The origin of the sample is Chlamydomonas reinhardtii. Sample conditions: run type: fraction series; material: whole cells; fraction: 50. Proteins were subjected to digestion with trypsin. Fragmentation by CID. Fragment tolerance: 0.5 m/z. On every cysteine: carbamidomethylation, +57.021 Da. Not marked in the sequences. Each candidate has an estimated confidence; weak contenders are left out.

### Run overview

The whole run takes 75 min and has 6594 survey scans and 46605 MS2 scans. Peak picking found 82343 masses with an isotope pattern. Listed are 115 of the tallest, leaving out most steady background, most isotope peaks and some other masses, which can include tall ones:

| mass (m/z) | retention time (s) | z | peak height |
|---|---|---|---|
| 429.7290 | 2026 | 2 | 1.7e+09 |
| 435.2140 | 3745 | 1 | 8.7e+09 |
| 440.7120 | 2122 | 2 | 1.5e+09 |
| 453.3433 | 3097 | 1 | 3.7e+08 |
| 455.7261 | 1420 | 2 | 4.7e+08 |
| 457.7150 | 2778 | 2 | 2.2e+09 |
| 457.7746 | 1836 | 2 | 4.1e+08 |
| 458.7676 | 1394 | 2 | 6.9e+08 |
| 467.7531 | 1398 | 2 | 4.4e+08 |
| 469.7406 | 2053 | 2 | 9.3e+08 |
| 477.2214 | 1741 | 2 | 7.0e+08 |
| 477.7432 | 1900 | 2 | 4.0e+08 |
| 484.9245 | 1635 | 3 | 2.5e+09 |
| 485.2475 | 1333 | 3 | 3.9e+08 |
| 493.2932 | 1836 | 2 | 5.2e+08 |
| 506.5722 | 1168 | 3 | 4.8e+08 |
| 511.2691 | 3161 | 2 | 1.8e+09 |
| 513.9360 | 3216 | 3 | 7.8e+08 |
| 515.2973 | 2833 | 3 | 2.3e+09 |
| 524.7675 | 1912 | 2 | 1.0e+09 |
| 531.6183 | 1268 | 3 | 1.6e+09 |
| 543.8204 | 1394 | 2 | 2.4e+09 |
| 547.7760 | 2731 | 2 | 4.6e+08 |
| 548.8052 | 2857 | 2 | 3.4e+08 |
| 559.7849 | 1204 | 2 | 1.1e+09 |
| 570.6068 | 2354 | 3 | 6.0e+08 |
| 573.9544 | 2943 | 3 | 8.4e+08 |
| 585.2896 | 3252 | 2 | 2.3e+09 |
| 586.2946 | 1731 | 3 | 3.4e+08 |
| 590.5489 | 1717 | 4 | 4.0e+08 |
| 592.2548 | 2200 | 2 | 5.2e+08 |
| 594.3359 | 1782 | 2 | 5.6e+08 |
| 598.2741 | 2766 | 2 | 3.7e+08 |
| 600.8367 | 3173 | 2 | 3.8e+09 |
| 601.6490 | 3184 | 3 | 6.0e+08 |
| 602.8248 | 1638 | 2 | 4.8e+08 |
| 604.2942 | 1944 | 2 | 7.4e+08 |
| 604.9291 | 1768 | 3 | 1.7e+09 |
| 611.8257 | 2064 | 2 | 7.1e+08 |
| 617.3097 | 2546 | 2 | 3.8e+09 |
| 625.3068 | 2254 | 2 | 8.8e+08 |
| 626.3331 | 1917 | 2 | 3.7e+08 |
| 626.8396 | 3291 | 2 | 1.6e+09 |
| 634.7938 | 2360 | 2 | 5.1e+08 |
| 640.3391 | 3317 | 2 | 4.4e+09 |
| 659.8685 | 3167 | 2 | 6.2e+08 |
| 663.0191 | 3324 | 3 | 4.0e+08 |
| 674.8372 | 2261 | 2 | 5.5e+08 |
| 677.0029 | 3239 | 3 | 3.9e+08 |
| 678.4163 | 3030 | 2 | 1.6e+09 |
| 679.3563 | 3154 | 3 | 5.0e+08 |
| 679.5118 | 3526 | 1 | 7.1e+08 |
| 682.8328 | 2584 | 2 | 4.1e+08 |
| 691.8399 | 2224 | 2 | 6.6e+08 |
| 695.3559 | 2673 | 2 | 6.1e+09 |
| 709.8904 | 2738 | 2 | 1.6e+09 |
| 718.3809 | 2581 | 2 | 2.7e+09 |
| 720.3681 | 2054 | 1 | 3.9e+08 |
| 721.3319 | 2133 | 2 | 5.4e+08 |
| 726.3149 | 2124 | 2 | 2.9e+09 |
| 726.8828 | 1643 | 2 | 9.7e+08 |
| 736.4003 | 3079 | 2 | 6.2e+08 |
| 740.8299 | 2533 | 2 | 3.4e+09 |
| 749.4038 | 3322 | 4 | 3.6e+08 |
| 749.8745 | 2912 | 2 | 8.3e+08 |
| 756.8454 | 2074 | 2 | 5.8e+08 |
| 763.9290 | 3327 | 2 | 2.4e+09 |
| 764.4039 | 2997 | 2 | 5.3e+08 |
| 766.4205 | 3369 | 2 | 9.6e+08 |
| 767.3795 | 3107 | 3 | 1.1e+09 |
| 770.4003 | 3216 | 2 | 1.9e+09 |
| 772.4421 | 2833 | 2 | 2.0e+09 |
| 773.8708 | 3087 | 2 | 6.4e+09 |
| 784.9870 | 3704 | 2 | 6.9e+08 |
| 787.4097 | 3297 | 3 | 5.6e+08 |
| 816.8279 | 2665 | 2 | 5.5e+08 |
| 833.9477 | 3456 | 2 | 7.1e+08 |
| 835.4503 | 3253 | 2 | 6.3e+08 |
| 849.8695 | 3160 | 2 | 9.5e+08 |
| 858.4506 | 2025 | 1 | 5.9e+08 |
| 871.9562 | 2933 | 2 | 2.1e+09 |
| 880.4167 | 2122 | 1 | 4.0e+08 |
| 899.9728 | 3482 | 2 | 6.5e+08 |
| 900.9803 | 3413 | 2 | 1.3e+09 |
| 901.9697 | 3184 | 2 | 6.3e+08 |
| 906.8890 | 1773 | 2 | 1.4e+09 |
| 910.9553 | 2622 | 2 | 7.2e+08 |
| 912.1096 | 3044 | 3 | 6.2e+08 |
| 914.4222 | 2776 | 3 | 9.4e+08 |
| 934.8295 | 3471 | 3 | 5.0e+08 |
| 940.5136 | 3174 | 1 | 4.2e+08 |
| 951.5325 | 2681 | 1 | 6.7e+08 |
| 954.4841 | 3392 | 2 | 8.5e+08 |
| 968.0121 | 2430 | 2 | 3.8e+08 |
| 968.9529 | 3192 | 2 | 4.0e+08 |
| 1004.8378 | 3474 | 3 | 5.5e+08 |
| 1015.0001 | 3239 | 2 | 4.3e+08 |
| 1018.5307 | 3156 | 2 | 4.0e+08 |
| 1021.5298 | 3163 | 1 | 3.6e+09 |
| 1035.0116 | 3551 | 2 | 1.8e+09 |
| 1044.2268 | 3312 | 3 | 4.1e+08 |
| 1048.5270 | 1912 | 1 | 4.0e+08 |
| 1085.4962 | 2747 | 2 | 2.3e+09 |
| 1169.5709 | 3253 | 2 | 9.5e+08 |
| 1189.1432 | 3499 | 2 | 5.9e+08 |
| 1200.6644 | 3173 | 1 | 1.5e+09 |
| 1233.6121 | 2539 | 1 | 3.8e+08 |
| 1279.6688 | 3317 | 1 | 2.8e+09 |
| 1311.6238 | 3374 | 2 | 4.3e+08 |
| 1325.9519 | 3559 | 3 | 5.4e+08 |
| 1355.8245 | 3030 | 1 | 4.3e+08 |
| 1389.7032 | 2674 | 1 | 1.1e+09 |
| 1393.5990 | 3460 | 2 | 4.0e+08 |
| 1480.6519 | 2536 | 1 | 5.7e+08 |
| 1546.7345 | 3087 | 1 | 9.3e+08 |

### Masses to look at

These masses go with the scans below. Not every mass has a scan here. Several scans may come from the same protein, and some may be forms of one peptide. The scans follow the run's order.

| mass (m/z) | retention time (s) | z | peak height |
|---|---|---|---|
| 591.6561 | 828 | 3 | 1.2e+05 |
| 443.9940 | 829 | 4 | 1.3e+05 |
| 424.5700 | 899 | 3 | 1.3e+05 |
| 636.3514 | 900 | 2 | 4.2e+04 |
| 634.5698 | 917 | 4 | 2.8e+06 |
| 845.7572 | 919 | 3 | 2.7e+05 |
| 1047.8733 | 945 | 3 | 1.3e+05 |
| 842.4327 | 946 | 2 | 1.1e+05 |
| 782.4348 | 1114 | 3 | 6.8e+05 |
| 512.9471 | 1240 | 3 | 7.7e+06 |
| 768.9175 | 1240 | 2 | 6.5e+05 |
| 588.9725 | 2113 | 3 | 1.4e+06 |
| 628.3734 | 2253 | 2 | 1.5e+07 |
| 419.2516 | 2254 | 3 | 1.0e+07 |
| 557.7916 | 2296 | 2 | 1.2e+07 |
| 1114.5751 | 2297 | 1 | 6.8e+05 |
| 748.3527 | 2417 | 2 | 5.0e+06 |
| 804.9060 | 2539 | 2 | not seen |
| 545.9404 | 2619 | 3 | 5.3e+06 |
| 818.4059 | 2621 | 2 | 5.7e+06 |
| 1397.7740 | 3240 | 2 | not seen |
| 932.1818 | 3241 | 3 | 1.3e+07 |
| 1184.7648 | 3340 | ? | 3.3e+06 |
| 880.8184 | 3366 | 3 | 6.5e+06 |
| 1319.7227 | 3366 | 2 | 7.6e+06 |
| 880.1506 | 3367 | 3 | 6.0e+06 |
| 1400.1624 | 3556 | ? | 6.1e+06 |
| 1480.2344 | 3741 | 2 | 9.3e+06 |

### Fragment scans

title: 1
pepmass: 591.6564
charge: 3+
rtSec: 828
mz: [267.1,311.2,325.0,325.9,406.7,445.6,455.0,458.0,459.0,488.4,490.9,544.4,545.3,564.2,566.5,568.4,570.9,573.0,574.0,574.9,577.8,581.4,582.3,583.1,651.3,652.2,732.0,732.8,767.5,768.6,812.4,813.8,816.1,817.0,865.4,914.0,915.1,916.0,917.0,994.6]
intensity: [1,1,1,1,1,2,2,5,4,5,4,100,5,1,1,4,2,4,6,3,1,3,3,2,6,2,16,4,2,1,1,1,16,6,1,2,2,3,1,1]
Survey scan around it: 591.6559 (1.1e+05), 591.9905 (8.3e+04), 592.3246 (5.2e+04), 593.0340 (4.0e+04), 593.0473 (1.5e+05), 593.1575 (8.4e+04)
Match: AAPAPAKEEEKPAPAPAK 0.90
Assigned peaks: 544.4 (y16(3+)); 651.3 (y7); 652.2 (y7 13C); 732.0 (y14(2+)); 767.5 (y15(2+)); 816.1 (y16(2+))

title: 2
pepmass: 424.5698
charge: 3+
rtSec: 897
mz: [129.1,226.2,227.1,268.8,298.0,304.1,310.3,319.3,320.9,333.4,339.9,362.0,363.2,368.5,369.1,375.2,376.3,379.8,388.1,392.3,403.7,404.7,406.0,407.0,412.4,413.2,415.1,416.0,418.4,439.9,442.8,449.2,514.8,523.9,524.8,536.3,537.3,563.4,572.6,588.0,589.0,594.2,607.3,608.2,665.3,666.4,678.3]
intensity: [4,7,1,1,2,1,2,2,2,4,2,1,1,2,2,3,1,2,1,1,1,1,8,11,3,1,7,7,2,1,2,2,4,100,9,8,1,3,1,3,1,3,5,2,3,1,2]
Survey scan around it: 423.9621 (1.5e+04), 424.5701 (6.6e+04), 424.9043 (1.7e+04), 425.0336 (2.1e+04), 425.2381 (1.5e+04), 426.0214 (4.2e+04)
Match: PKPAEAAASSSKK 0.99
Assigned peaks: 226.2 (b2); 375.2 (y8(2+)); 449.2 (y4); 514.8 (y11-H2O(2+)); 523.9 (y11(2+)); 536.3 (y5); 537.3 (y5 13C); 563.4 (b12(2+)); 588.0 (y12(2+)); 594.2 (b6); 607.3 (y6); 608.2 (y6 13C); 665.3 (b7); 666.4 (b7 13C)

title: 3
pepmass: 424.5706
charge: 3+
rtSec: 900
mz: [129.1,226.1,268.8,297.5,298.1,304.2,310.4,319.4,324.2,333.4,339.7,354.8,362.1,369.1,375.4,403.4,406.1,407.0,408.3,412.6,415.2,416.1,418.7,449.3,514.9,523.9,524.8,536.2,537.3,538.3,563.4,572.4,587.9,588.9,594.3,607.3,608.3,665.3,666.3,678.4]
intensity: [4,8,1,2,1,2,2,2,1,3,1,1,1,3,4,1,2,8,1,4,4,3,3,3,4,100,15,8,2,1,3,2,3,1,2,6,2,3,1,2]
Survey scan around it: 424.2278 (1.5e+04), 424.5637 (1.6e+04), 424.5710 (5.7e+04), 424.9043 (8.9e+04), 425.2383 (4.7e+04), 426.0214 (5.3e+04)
Same precursor as scan 2 and at about the same time. The peaks in common include scan 2's b7, b12(2+), y4, y5, y6, y8(2+), y11(2+) and y12(2+).
Match: PKPAEAAASSSKK 0.99
Assigned peaks: 129.1 (y1-H2O); 226.1 (b2); 304.2 (y6(2+)); 333.4 (b7(2+)); 375.4 (y8(2+)); 449.3 (y4); 523.9 (y11(2+)); 536.2 (y5); 537.3 (y5 13C); 563.4 (b12(2+)); 587.9 (y12(2+)); 594.3 (b6); 607.3 (y6); 608.3 (y6 13C); 665.3 (b7); 666.3 (b7 13C); 678.4 (y7)

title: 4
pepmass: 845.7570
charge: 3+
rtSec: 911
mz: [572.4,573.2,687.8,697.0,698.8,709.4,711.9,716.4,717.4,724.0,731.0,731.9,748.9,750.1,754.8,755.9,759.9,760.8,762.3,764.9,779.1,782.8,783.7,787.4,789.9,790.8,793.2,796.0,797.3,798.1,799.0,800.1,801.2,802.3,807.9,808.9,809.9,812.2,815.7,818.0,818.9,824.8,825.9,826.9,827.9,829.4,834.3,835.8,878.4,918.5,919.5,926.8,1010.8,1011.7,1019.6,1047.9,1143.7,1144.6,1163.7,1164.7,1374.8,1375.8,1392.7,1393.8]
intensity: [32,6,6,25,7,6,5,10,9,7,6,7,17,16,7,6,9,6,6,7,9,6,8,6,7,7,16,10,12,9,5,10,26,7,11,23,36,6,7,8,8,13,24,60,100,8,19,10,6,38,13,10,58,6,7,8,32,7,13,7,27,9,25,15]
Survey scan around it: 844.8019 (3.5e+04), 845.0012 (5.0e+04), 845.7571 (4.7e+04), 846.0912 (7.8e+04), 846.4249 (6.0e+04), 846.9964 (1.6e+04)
Match: EEEKPAPAPAKEDPKPAEAAASSSK 0.90
Assigned peaks: 572.4 (y12(2+)); 697.0 (b13(2+)); 759.9 (y23(3+)); 918.5 (y10); 919.5 (y10 13C); 926.8 (y19(2+)); 1010.8 (y21(2+)); 1143.7 (y12); 1144.6 (y12 13C); 1392.7 (b13); 1393.8 (b13 13C)

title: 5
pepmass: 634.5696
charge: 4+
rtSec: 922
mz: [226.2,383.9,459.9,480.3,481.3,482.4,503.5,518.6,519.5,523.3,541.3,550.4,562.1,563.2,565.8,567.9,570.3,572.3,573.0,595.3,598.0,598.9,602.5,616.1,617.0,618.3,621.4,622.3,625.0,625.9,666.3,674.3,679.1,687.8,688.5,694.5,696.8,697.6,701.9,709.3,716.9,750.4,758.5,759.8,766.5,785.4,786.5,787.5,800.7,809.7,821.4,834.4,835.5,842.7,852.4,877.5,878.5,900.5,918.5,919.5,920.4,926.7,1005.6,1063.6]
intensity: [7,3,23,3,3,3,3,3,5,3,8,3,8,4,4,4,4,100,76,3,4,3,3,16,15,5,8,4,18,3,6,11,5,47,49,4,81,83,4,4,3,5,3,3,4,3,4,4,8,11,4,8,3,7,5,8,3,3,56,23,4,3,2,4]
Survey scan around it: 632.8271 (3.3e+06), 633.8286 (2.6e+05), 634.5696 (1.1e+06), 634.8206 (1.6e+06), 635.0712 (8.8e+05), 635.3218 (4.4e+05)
The same neutral mass as scan 4, at another charge and at about the same time. Recurring here: that scan's b13(2+), y10, y12(2+) and y19(2+).
Match: EEEKPAPAPAKEDPKPAEAAASSSK 0.99
Assigned peaks: 459.9 (y10(2+)); 550.4 (y6); 562.1 (y17(3+)); 572.3 (y12(2+)); 595.3 (b5-H2O); 666.3 (b6-H2O); 674.3 (y21(3+)); 687.8 (b13-H2O(2+)); 694.5 (y14(2+)); 696.8 (b13(2+)); 750.4 (y8); 758.5 (y15(2+)); 809.7 (b15(2+)); 821.4 (y9); 852.4 (b8); 900.5 (y10-H2O); 918.5 (y10); 919.5 (y10 13C); 926.7 (y19(2+))

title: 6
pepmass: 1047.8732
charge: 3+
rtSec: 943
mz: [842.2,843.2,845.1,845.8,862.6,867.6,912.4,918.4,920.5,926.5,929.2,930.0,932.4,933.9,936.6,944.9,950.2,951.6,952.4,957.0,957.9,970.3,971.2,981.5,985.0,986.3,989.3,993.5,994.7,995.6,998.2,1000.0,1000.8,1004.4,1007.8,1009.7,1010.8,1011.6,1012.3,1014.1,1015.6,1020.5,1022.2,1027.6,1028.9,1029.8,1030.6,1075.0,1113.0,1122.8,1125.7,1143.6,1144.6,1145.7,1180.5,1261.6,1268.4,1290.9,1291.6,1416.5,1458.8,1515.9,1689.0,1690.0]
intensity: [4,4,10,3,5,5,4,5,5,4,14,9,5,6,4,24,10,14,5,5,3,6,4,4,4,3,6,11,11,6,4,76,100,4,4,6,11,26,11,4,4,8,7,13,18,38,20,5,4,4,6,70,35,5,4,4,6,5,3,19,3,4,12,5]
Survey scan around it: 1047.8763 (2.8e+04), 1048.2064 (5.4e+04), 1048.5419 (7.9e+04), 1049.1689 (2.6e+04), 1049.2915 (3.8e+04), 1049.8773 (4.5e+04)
Compared with scan 5, the neutral mass is about 606.35 Da heavier. Shared peaks include that scan's y10 and y19(2+). Moved by the same mass, divided by the ion's charge: scan 5's b8 to 1458.8 (b15 here), b13(2+) to 1000.0 (b20(2+) here).
Match: AAPAPAKEEEKPAPAPAKEDPKPAEAAASSSK 0.90
Assigned peaks: 918.4 (y10); 926.5 (y19(2+)); 944.9 (y28(3+)); 994.7 (b10 or y30-H2O(3+)); 1000.0 (b20(2+)); 1010.8 (y21(2+)); 1143.6 (y12); 1144.6 (y12 13C); 1416.5 (y28(2+)); 1458.8 (b15); 1515.9 (y15)

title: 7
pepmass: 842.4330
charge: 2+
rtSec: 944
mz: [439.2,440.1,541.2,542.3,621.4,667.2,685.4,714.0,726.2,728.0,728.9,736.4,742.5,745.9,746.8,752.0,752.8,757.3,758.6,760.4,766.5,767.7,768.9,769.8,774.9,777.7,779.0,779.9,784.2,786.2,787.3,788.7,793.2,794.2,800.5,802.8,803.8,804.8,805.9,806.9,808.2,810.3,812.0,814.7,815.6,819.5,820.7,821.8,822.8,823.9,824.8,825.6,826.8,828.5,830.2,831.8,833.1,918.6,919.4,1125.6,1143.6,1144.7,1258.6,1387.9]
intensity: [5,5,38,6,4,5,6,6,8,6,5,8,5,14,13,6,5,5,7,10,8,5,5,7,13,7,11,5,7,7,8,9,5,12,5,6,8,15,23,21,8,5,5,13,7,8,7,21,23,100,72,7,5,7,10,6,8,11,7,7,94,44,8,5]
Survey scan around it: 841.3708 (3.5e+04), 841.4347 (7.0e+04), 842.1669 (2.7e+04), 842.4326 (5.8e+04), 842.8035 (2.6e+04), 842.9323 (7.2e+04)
Against scan 4, the neutral mass is about 851.40 Da lighter. Shared peaks include that scan's y10 and y12. Shifted by that mass: scan 4's b13 to 541.2 (b5 here).
Match: PAKEDPKPAEAAASSSK 0.99
Assigned peaks: 541.2 (b5); 542.3 (b5 13C); 766.5 (b7); 794.2 (y16(2+)); 918.6 (y10); 919.4 (y10 13C); 1125.6 (y12-H2O); 1143.6 (y12); 1144.7 (y12 13C)

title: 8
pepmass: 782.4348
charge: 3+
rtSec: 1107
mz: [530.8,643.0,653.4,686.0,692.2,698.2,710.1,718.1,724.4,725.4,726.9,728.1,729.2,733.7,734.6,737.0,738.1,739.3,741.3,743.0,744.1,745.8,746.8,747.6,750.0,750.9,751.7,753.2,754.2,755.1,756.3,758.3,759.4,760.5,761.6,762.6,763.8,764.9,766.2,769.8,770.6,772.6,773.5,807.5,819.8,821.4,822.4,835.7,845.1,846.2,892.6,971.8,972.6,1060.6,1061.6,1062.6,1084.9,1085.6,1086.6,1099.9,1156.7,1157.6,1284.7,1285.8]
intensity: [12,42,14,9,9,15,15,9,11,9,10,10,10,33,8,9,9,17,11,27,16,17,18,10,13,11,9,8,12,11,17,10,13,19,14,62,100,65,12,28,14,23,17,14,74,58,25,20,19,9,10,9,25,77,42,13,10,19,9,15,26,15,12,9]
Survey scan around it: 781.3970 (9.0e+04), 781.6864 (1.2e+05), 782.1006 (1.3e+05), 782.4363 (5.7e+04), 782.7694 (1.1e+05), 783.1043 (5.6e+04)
Match: KEEAAKAEEVAKPAAPAPAPVAAK selected as M+1 0.90
Assigned peaks: 530.8 (y12(2+)); 643.0 (b12(2+)); 653.4 (y7); 724.4 (y8); 726.9 (b14(2+)); 733.7 (b23(3+)); 762.6 (b15(2+)); 821.4 (y9); 822.4 (y9 13C); 892.6 (y10); 1060.6 (y12); 1061.6 (y12 13C); 1085.6 (b10); 1086.6 (b10 13C); 1099.9 (b23(2+) or y23-H2O(2+)); 1156.7 (b11); 1157.6 (b11 13C); 1284.7 (b12); 1285.8 (b12 13C)

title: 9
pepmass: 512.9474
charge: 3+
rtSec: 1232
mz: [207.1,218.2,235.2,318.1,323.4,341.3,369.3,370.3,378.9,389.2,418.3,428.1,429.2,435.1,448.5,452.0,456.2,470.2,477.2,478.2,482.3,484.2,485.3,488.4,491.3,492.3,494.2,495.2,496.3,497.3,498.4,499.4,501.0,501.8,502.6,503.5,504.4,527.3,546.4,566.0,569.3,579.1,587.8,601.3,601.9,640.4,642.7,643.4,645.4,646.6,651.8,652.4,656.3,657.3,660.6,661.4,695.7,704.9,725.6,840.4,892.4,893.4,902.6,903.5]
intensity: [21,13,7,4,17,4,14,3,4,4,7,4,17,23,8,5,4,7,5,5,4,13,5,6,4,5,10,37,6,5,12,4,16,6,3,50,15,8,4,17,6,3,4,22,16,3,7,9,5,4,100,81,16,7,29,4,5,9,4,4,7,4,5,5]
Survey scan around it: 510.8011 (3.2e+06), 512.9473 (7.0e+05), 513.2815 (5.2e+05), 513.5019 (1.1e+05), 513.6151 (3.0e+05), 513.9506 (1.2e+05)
Match: SFTAVKEEVKAEAK 0.99
Assigned peaks: 207.1 (a2); 218.2 (y2); 235.2 (b2); 323.4 (y6(2+)); 389.2 (b4-H2O); 418.3 (y4); 484.2 (y13(3+)); 546.4 (y5); 566.0 (y10(2+)); 601.3 (y11(2+)); 645.4 (y6); 651.8 (y12(2+)); 660.6 (b12(2+)); 725.6 (y13(2+)); 892.4 (b8); 893.4 (b8 13C); 903.5 (y8)

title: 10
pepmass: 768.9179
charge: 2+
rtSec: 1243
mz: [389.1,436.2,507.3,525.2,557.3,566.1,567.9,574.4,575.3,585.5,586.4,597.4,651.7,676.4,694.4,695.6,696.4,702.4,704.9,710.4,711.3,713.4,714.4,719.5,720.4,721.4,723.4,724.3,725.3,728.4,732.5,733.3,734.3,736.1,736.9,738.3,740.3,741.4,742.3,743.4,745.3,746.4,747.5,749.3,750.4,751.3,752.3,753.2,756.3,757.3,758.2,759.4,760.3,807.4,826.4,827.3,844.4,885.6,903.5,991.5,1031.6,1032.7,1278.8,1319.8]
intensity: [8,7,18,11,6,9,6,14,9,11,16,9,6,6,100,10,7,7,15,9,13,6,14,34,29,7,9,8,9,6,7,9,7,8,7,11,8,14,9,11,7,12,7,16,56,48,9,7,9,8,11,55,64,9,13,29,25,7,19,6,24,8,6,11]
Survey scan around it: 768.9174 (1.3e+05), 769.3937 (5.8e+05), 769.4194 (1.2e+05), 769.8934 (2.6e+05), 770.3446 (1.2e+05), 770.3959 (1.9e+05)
Match: SFTAVKEEVKAEAK 0.99
Assigned peaks: 389.1 (b4-H2O); 566.1 (y10(2+)); 745.3 (b7-H2O); 746.4 (b7-NH3); 747.5 (b7-NH3 13C); 760.3 (precursor-H2O(2+)); 885.6 (y8-H2O); 903.5 (y8); 991.5 (b9); 1031.6 (y9); 1032.7 (y9 13C); 1319.8 (b12)

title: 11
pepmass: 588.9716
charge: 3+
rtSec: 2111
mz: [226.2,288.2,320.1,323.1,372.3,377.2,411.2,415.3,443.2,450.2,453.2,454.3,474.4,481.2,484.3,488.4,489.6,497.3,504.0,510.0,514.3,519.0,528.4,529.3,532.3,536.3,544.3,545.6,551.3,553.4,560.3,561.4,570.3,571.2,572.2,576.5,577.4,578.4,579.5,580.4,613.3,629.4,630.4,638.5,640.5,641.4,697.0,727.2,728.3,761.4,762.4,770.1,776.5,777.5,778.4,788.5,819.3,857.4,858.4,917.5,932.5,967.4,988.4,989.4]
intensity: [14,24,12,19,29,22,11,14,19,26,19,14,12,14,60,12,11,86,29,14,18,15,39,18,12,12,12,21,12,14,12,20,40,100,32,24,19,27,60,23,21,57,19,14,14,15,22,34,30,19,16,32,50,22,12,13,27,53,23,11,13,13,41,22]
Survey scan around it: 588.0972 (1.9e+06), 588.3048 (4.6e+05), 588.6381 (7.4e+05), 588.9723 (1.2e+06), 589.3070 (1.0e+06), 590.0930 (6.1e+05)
Match: REEVVDEMFTGVPKK selected as M+1 0.99
Assigned peaks: 372.3 (y3); 415.3 (b3); 497.3 (b4-NH3); 514.3 (b4); 519.0 (y9(2+)); 528.4 (y5); 529.3 (y5 13C); 576.5 (y10(2+)); 613.3 (b5); 629.4 (y6); 630.4 (y6 13C); 638.5 (b11-H2O(2+)); 697.0 (b12(2+)); 776.5 (y7); 777.5 (y7 13C); 857.4 (b7); 858.4 (b7 13C); 988.4 (b8); 989.4 (b8 13C)

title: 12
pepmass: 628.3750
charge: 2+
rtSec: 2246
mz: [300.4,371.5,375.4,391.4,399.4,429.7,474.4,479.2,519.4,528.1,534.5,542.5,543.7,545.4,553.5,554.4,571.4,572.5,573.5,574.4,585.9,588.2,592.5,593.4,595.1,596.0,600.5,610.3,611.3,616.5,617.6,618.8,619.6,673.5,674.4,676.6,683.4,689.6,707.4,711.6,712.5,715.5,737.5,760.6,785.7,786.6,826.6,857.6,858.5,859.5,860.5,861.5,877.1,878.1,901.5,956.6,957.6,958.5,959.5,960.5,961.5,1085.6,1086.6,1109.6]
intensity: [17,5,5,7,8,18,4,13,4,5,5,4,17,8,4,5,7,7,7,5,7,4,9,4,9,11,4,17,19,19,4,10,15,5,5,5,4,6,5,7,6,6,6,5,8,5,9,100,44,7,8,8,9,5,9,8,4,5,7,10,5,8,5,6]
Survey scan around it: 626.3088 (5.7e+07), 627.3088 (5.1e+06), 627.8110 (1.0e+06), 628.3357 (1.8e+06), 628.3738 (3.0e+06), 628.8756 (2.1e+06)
Match: AVEVPAGLKPFK 0.99
Assigned peaks: 300.4 (b3); 391.4 (y3); 399.4 (b4); 429.7 (y8(2+)); 479.2 (y9(2+)); 519.4 (y4); 543.7 (y10(2+)); 619.6 (precursor-H2O(2+)); 689.6 (y6); 737.5 (b8); 760.6 (y7); 857.6 (y8); 858.5 (y8 13C); 956.6 (y9); 957.6 (y9 13C); 1085.6 (y10); 1086.6 (y10 13C); 1109.6 (b11)

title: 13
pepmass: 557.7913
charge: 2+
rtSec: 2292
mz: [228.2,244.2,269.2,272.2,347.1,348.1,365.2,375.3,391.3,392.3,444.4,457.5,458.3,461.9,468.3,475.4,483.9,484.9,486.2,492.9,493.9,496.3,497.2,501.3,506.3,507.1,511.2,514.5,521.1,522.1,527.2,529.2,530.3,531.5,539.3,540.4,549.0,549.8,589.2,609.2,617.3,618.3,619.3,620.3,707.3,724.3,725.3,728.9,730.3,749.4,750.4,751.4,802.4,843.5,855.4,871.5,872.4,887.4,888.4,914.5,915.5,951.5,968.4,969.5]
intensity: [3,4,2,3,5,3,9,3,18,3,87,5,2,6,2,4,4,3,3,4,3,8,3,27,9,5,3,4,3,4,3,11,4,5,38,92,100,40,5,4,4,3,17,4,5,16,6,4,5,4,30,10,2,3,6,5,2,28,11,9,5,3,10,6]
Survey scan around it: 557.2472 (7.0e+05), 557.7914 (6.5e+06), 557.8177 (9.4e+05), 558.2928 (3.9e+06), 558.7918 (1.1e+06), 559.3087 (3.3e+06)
Match: LNHMLDMLK 0.99
Assigned peaks: 228.2 (b2); 347.1 (b3-H2O); 365.2 (b3); 391.3 (y3); 392.3 (y3 13C); 444.4 (y7(2+)); 496.3 (b4); 497.2 (b4 13C); 501.3 (y8(2+)); 506.3 (y4); 549.0 (precursor-H2O(2+)); 549.8 (precursor-NH3(2+)); 609.2 (b5); 619.3 (y5); 620.3 (y5 13C); 707.3 (b6-NH3); 724.3 (b6); 725.3 (b6 13C); 750.4 (y6); 751.4 (y6 13C); 855.4 (b7); 887.4 (y7); 888.4 (y7 13C); 951.5 (b8-NH3); 968.4 (b8); 969.5 (b8 13C)

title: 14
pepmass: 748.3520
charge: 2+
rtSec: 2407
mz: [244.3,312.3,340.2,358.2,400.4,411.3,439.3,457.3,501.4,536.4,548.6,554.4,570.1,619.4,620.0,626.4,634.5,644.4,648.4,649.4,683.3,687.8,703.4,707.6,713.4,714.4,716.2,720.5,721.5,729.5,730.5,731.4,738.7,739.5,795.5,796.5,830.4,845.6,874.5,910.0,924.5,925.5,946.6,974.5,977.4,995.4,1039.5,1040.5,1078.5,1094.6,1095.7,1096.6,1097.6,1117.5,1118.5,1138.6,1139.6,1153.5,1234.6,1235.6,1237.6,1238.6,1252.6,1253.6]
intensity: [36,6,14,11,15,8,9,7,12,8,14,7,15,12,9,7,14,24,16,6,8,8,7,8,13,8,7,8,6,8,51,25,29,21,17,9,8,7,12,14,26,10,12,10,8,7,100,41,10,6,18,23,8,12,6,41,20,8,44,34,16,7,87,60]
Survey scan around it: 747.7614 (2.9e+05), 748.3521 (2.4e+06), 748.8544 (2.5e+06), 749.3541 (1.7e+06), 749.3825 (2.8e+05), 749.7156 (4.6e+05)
Match: EEVVDEM(ox)FTGVPK 0.99
Assigned peaks: 244.3 (y2); 340.2 (b3-H2O); 358.2 (b3); 400.4 (y4); 439.3 (b4-H2O); 457.3 (b4); 501.4 (y5); 554.4 (b5-H2O); 570.1 (y10(2+)); 619.4 (y11(2+)); 648.4 (y6); 649.4 (y6 13C); 683.3 (b6-H2O); 795.5 (y7); 796.5 (y7 13C); 830.4 (b7-H2O); 924.5 (y8); 925.5 (y8 13C); 977.4 (b8-H2O); 995.4 (b8); 1039.5 (y9); 1040.5 (y9 13C); 1078.5 (b9-H2O); 1096.6 (b9); 1097.6 (b9 13C); 1138.6 (y10); 1139.6 (y10 13C); 1153.5 (b10); 1234.6 (b11-H2O); 1235.6 (b11-H2O 13C); 1237.6 (y11); 1238.6 (y11 13C); 1252.6 (b11); 1253.6 (b11 13C)

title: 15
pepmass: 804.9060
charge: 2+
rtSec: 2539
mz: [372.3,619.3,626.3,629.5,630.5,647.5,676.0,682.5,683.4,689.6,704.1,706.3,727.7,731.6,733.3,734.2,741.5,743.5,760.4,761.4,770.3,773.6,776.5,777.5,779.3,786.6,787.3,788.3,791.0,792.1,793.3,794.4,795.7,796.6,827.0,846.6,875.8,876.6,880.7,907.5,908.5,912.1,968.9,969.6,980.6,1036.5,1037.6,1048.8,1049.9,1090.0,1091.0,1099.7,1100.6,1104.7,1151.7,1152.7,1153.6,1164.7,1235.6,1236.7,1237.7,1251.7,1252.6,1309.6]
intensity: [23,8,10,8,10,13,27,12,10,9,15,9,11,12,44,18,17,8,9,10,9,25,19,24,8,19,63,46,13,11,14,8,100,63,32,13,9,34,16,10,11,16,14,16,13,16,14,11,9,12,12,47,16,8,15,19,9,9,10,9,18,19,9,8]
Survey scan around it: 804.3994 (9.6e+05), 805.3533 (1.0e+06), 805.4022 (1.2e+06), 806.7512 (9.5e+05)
Match: EEVVDEMFTGVPKK selected as M+1 0.85
Assigned peaks: 372.3 (y3); 629.5 (y6); 776.5 (y7); 795.7 (precursor-H2O(2+)); 907.5 (y8); 1036.5 (y9); 1151.7 (y10)

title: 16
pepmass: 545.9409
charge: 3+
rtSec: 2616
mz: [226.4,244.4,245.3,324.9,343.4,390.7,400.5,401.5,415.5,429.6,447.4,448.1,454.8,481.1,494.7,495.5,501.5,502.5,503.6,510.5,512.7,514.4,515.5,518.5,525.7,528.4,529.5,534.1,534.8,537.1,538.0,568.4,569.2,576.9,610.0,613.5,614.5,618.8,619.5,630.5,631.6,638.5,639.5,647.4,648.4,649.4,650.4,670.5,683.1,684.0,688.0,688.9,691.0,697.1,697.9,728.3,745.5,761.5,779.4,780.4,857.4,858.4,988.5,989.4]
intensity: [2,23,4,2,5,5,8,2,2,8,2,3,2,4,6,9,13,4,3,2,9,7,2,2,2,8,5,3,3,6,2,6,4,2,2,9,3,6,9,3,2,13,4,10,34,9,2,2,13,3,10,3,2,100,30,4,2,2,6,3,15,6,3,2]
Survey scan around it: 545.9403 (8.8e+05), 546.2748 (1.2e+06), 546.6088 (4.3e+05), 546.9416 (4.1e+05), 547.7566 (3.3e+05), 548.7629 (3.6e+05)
Against scan 14, the neutral mass is about 140.11 Da heavier. Shared peaks include scan 14's y2, y4, y5 and y6.
Match: REEVVDEMFTGVPK 0.99
Assigned peaks: 226.4 (y2-H2O); 244.4 (y2); 343.4 (y3); 400.5 (y4); 401.5 (y4 13C); 429.6 (b7(2+)); 501.5 (y5); 502.5 (y5 13C); 512.7 (y9(2+)); 514.4 (b4); 515.5 (b4 13C); 568.4 (b9(2+)); 613.5 (b5); 614.5 (b5 13C); 630.5 (y6-H2O); 638.5 (b11-H2O(2+)); 647.4 (b11(2+)); 648.4 (y6); 649.4 (y6 13C); 688.0 (b12-H2O(2+)); 697.1 (b12(2+)); 728.3 (b6); 745.5 (b13(2+)); 779.4 (y7); 780.4 (y7 13C); 857.4 (b7); 858.4 (b7 13C); 988.5 (b8); 989.4 (b8 13C)

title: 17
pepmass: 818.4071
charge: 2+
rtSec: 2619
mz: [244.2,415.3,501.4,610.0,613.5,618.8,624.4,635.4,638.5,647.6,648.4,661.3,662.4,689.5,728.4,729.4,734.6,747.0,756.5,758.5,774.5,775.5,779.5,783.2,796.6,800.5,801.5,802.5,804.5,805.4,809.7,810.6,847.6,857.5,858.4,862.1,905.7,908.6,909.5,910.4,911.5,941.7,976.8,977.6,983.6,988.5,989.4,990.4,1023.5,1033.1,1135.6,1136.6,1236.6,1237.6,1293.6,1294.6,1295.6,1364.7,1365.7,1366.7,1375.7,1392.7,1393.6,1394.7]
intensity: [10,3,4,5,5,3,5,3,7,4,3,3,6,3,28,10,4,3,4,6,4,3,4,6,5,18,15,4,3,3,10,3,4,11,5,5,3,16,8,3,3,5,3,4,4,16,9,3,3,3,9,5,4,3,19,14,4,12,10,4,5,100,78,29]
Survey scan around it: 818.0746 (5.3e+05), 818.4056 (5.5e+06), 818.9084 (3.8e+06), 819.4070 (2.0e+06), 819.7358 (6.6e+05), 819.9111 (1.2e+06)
Same neutral mass as scan 16, in a different charge state and at about the same time. Recurring here: that scan's b5, b6, b7, b8, y2, y5, y6 and y7.
Match: REEVVDEMFTGVPK 0.99
Assigned peaks: 244.2 (y2); 415.3 (b3); 501.4 (y5); 613.5 (b5); 648.4 (y6); 728.4 (b6); 729.4 (b6 13C); 779.5 (y7); 809.7 (precursor-H2O(2+)); 857.5 (b7); 858.4 (b7 13C); 908.6 (y8); 909.5 (y8 13C); 988.5 (b8); 989.4 (b8 13C); 1023.5 (y9); 1135.6 (b9); 1136.6 (b9 13C); 1236.6 (b10); 1237.6 (b10 13C); 1293.6 (b11); 1294.6 (b11 13C); 1364.7 (a12); 1375.7 (b12-NH3); 1392.7 (b12); 1393.6 (b12 13C)

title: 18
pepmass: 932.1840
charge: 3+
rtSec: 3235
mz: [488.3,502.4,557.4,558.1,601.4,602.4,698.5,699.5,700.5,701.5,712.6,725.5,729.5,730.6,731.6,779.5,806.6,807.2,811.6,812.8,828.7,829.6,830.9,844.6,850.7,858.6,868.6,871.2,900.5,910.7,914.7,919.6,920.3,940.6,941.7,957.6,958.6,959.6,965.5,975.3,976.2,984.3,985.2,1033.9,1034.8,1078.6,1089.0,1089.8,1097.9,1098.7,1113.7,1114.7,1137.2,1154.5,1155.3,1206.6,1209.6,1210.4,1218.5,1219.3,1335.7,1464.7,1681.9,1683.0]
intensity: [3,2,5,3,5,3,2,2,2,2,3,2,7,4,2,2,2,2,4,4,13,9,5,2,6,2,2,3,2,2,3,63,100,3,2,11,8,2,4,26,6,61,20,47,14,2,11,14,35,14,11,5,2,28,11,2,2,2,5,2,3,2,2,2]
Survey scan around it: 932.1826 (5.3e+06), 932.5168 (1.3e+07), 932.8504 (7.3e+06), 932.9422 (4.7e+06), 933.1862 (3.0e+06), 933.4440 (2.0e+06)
Match: VFLQLQVEPPTTTGGIPATIEAVEKR 0.90
Assigned peaks: 488.3 (b4); 557.4 (y10(2+)); 601.4 (b5); 729.5 (b6); 730.6 (b6 13C); 811.6 (b7-NH3); 828.7 (b7); 829.6 (b7 13C); 844.6 (y7); 871.2 (y17(2+)); 910.7 (y18-H2O(2+)); 919.6 (y18(2+)); 940.6 (b8-NH3); 941.7 (b8-NH3 13C); 957.6 (b8); 958.6 (b8 13C); 975.3 (y19-H2O(2+)); 984.3 (y19(2+)); 1033.9 (y20(2+)); 1097.9 (y21(2+)); 1113.7 (y10); 1114.7 (y10 13C); 1154.5 (y22(2+)); 1218.5 (y23(2+)); 1335.7 (b12-H2O); 1681.9 (b16); 1683.0 (b16 13C)

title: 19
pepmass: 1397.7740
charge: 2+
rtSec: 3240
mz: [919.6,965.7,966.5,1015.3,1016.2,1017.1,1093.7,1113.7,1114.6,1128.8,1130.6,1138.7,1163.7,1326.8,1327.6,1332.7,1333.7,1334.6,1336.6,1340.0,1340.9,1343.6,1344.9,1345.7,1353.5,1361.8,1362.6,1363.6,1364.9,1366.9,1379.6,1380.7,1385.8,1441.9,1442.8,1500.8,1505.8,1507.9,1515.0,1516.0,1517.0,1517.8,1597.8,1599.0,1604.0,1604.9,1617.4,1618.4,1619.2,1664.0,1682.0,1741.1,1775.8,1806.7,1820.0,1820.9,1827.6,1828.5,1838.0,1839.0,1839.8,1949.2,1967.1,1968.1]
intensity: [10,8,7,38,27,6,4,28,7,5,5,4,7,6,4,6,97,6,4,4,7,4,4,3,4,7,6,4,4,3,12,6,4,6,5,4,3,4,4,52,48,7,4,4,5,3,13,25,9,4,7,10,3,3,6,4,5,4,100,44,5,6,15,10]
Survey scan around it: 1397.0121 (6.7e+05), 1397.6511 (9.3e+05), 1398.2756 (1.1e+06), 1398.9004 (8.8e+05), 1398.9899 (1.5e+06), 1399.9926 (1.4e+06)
Same neutral mass as scan 18, in a different charge state and at about the same time. The peaks in common include scan 18's b16, y10 and y18(2+).
Match: VFLQLQVEPPTTTGGIPATIEAVEKR 0.90
Assigned peaks: 919.6 (y18(2+)); 1113.7 (y10); 1114.6 (y10 13C); 1340.9 (y13); 1441.9 (y14); 1442.8 (y14 13C); 1664.0 (b16-H2O); 1682.0 (b16); 1741.1 (y17); 1820.0 (y18-H2O); 1820.9 (y18-H2O 13C); 1838.0 (y18); 1839.0 (y18 13C); 1949.2 (y19-H2O); 1967.1 (y19); 1968.1 (y19 13C)

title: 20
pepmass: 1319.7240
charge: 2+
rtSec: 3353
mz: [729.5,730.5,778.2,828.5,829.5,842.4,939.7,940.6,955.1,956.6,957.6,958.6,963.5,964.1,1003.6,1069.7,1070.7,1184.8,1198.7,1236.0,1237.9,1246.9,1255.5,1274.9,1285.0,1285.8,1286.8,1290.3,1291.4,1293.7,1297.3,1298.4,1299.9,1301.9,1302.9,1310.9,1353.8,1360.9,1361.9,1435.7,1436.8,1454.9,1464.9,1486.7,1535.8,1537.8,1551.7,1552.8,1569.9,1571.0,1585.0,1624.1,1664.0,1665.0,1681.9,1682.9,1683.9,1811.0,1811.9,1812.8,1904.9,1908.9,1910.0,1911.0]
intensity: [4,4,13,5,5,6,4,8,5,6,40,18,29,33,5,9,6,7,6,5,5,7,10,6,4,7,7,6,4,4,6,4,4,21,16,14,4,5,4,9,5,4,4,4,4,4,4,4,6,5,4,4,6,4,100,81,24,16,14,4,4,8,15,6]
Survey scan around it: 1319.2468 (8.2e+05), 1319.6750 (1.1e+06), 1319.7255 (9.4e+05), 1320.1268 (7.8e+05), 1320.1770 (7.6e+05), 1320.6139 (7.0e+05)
Against scan 19, the neutral mass is about 156.10 Da lighter. Shifted by that mass: scan 19's y13 to 1184.8 (y12 here), y14 to 1285.8 (y13 here), y17 to 1585.0 (y16 here), y18 to 1681.9 (y17 here), y19 to 1811.0 (y18 here).
Match: VFLQLQVEPPTTTGGIPATIEAVEK 0.90
Assigned peaks: 729.5 (b6); 828.5 (b7); 842.4 (y8-H2O); 957.6 (y9 or b8); 1070.7 (y10); 1184.8 (y12); 1285.8 (y13); 1286.8 (y13 13C); 1310.9 (precursor-H2O(2+)); 1353.8 (b12); 1454.9 (b13); 1585.0 (y16); 1681.9 (y17); 1682.9 (y17 13C); 1811.0 (y18); 1811.9 (y18 13C); 1910.0 (y19); 1911.0 (y19 13C)

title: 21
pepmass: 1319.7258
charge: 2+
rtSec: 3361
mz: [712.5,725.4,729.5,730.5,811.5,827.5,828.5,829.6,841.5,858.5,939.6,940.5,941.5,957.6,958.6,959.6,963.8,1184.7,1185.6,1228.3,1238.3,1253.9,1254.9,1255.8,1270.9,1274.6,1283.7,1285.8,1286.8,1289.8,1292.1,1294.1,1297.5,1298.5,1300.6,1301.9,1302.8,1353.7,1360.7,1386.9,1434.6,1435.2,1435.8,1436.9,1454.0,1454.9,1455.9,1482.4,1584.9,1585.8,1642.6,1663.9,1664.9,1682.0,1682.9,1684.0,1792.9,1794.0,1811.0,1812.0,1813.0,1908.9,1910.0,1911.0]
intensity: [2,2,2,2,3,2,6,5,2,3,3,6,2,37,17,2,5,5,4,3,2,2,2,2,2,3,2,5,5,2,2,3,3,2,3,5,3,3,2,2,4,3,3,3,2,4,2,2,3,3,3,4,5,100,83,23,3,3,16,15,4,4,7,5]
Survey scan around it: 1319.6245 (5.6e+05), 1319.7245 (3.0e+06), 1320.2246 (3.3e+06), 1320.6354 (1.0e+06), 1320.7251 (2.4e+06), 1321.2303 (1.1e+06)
The same precursor as scan 20 and at about the same time. Shared peaks include that scan's b12, b13, y12, y13, y16, y17, y18 and y19.
Match: VFLQLQVEPPTTTGGIPATIEAVEK 0.90
Assigned peaks: 712.5 (b6-NH3); 729.5 (b6); 811.5 (b7-NH3); 828.5 (b7); 841.5 (y17(2+)); 957.6 (y9 or b8); 1184.7 (y12); 1185.6 (y12 13C); 1285.8 (y13); 1353.7 (b12); 1386.9 (y14); 1454.9 (b13); 1455.9 (b13 13C); 1584.9 (y16); 1585.8 (y16 13C); 1682.0 (y17); 1682.9 (y17 13C); 1792.9 (y18-H2O); 1811.0 (y18); 1812.0 (y18 13C); 1910.0 (y19); 1911.0 (y19 13C)

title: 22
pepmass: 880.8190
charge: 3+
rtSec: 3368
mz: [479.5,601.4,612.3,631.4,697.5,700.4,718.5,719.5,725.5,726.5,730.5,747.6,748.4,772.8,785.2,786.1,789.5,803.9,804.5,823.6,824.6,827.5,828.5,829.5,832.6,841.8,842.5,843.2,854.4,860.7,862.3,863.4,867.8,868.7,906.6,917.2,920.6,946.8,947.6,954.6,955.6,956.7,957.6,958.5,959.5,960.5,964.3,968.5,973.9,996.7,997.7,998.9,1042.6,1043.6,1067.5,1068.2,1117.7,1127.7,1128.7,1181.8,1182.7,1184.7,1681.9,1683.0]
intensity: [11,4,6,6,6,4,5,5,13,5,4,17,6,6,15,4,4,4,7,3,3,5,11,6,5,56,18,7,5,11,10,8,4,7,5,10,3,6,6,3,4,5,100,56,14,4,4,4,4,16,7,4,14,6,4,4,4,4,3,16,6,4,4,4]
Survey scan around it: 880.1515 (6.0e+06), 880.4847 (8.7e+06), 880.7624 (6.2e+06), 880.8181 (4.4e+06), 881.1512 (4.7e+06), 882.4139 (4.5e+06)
Match: VFLQLQ(deam)VEPPTTTGGIPATIEAVEK selected as M+1 0.55 / VFLQLQVEPPTTTGGIPATIEAVEK selected as M+2 0.25 / VFLQ(deam)LQVEPPTTTGGIPATIEAVEK selected as M+1 0.10
Either deamidation, or the instrument picked a heavier isotope.
Assigned peaks, assuming the first: 479.5 (y9(2+)); 601.4 (b5); 730.5 (b6); 789.5 (y7); 841.8 (y17(2+)); 860.7 (y8); 917.2 (b18-H2O(2+)); 955.6 (y19(2+)); 957.6 (y9); 1127.7 (y11); 1128.7 (y11 13C); 1184.7 (y12); 1681.9 (y17)

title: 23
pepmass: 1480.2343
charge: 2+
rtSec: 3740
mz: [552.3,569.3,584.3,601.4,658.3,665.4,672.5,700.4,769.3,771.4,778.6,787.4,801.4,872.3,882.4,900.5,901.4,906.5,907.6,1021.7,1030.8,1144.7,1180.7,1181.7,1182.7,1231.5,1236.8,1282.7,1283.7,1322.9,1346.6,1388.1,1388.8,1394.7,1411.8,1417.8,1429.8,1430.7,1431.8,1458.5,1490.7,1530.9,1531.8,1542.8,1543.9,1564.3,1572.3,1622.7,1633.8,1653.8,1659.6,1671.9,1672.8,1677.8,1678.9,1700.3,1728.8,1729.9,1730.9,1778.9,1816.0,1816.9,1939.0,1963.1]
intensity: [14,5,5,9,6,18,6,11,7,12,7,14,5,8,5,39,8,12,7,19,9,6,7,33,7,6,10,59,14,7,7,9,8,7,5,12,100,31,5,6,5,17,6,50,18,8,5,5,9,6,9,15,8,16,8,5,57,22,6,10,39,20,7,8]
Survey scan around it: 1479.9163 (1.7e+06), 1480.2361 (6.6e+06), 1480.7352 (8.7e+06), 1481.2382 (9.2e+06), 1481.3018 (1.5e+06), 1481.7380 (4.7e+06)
Match: AIMGDIVAEPFSGEIFTCDQLLTYLR 0.99
Assigned peaks: 552.3 (y4); 584.3 (b6-NH3); 601.4 (b6); 665.4 (y5); 672.5 (a7); 700.4 (b7); 771.4 (b8); 778.6 (y6); 882.4 (b9-H2O); 900.5 (b9); 901.4 (b9 13C); 906.5 (y7); 907.6 (y7 13C); 1021.7 (y8); 1030.8 (y17(2+)); 1144.7 (b11); 1181.7 (y9); 1182.7 (y9 13C); 1231.5 (b12); 1236.8 (y21(2+)); 1282.7 (y10); 1283.7 (y10 13C); 1322.9 (y23(2+)); 1388.1 (y24(2+)); 1411.8 (y11-H2O); 1417.8 (b14); 1429.8 (y11); 1430.7 (y11 13C); 1530.9 (b15); 1531.8 (b15 13C); 1542.8 (y12); 1543.9 (y12 13C); 1653.8 (y13-H2O); 1671.9 (y13); 1672.8 (y13 13C); 1677.8 (b16); 1678.9 (b16 13C); 1728.8 (y14); 1729.9 (y14 13C); 1778.9 (b17); 1816.0 (y15); 1816.9 (y15 13C); 1939.0 (b18); 1963.1 (y16)

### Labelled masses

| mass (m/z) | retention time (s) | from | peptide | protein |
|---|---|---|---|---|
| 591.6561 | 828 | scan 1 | AAPAPAKEEEKPAPAPAK | Uncharacterized protein (A0A2K3D8I4) |
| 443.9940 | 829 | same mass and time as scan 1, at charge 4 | AAPAPAKEEEKPAPAPAK | Uncharacterized protein (A0A2K3D8I4) |
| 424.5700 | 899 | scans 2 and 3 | PKPAEAAASSSKK | Uncharacterized protein (A0A2K3D8I4) |
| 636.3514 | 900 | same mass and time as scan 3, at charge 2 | PKPAEAAASSSKK | Uncharacterized protein (A0A2K3D8I4) |
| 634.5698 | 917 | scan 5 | EEEKPAPAPAKEDPKPAEAAASSSK | Uncharacterized protein (A0A2K3D8I4) |
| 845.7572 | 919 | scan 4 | EEEKPAPAPAKEDPKPAEAAASSSK | Uncharacterized protein (A0A2K3D8I4) |
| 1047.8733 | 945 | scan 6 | AAPAPAKEEEKPAPAPAKEDPKPAEAAASSSK | Uncharacterized protein (A0A2K3D8I4) |
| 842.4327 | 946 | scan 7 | PAKEDPKPAEAAASSSK | Uncharacterized protein (A0A2K3D8I4) |
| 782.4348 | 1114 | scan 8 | KEEAAKAEEVAKPAAPAPAPVAAK selected as M+1 | Uncharacterized protein (A0A2K3D8I4) |
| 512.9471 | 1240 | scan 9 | SFTAVKEEVKAEAK | Uncharacterized protein (A0A2K3D8I4) |
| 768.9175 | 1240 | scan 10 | SFTAVKEEVKAEAK | Uncharacterized protein (A0A2K3D8I4) |
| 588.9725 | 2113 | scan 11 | REEVVDEMFTGVPKK selected as M+1 | Uncharacterized protein (A0A2K3D8I4) |
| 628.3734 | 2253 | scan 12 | AVEVPAGLKPFK | Uncharacterized protein (A0A2K3D8I4) |
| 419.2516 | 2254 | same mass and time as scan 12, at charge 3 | AVEVPAGLKPFK | Uncharacterized protein (A0A2K3D8I4) |
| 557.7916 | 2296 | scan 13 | LNHMLDMLK | Uncharacterized protein (A0A2K3D8I4) |
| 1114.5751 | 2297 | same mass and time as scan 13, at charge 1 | LNHMLDMLK | Uncharacterized protein (A0A2K3D8I4) |
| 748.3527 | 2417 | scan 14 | EEVVDEM(ox)FTGVPK | Uncharacterized protein (A0A2K3D8I4) |
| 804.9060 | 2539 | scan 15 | EEVVDEMFTGVPKK selected as M+1 | Uncharacterized protein (A0A2K3D8I4) |
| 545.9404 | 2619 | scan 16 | REEVVDEMFTGVPK | Uncharacterized protein (A0A2K3D8I4) |
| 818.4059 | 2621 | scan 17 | REEVVDEMFTGVPK | Uncharacterized protein (A0A2K3D8I4) |
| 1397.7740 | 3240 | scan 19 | VFLQLQVEPPTTTGGIPATIEAVEKR | Uncharacterized protein (A0A2K3D8I4) |
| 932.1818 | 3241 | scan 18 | VFLQLQVEPPTTTGGIPATIEAVEKR | Uncharacterized protein (A0A2K3D8I4) |
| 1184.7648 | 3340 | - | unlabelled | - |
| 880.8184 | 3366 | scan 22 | VFLQLQ(deam)VEPPTTTGGIPATIEAVEK selected as M+1 (uncertain) | Uncharacterized protein (A0A2K3D8I4) |
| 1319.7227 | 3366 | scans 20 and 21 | VFLQLQVEPPTTTGGIPATIEAVEK | Uncharacterized protein (A0A2K3D8I4) |
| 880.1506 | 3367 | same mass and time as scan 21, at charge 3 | VFLQLQVEPPTTTGGIPATIEAVEK | Uncharacterized protein (A0A2K3D8I4) |
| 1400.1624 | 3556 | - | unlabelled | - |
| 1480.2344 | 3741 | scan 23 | AIMGDIVAEPFSGEIFTCDQLLTYLR | Uncharacterized protein (A0A2K3D8I4) |

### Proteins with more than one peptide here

- Scans 1, 2, 3, 4, 5, 6, 7, 8, 9, 10, 11, 12, 13, 14, 15, 16, 17, 18, 19, 20, 21, 22 and 23: 16 peptides of Uncharacterized protein (CHLRE_11g478800v5, A0A2K3D8I4). These scans cover residues 320-386, 414-448, 587-619 and 629-652 of its 678 residues.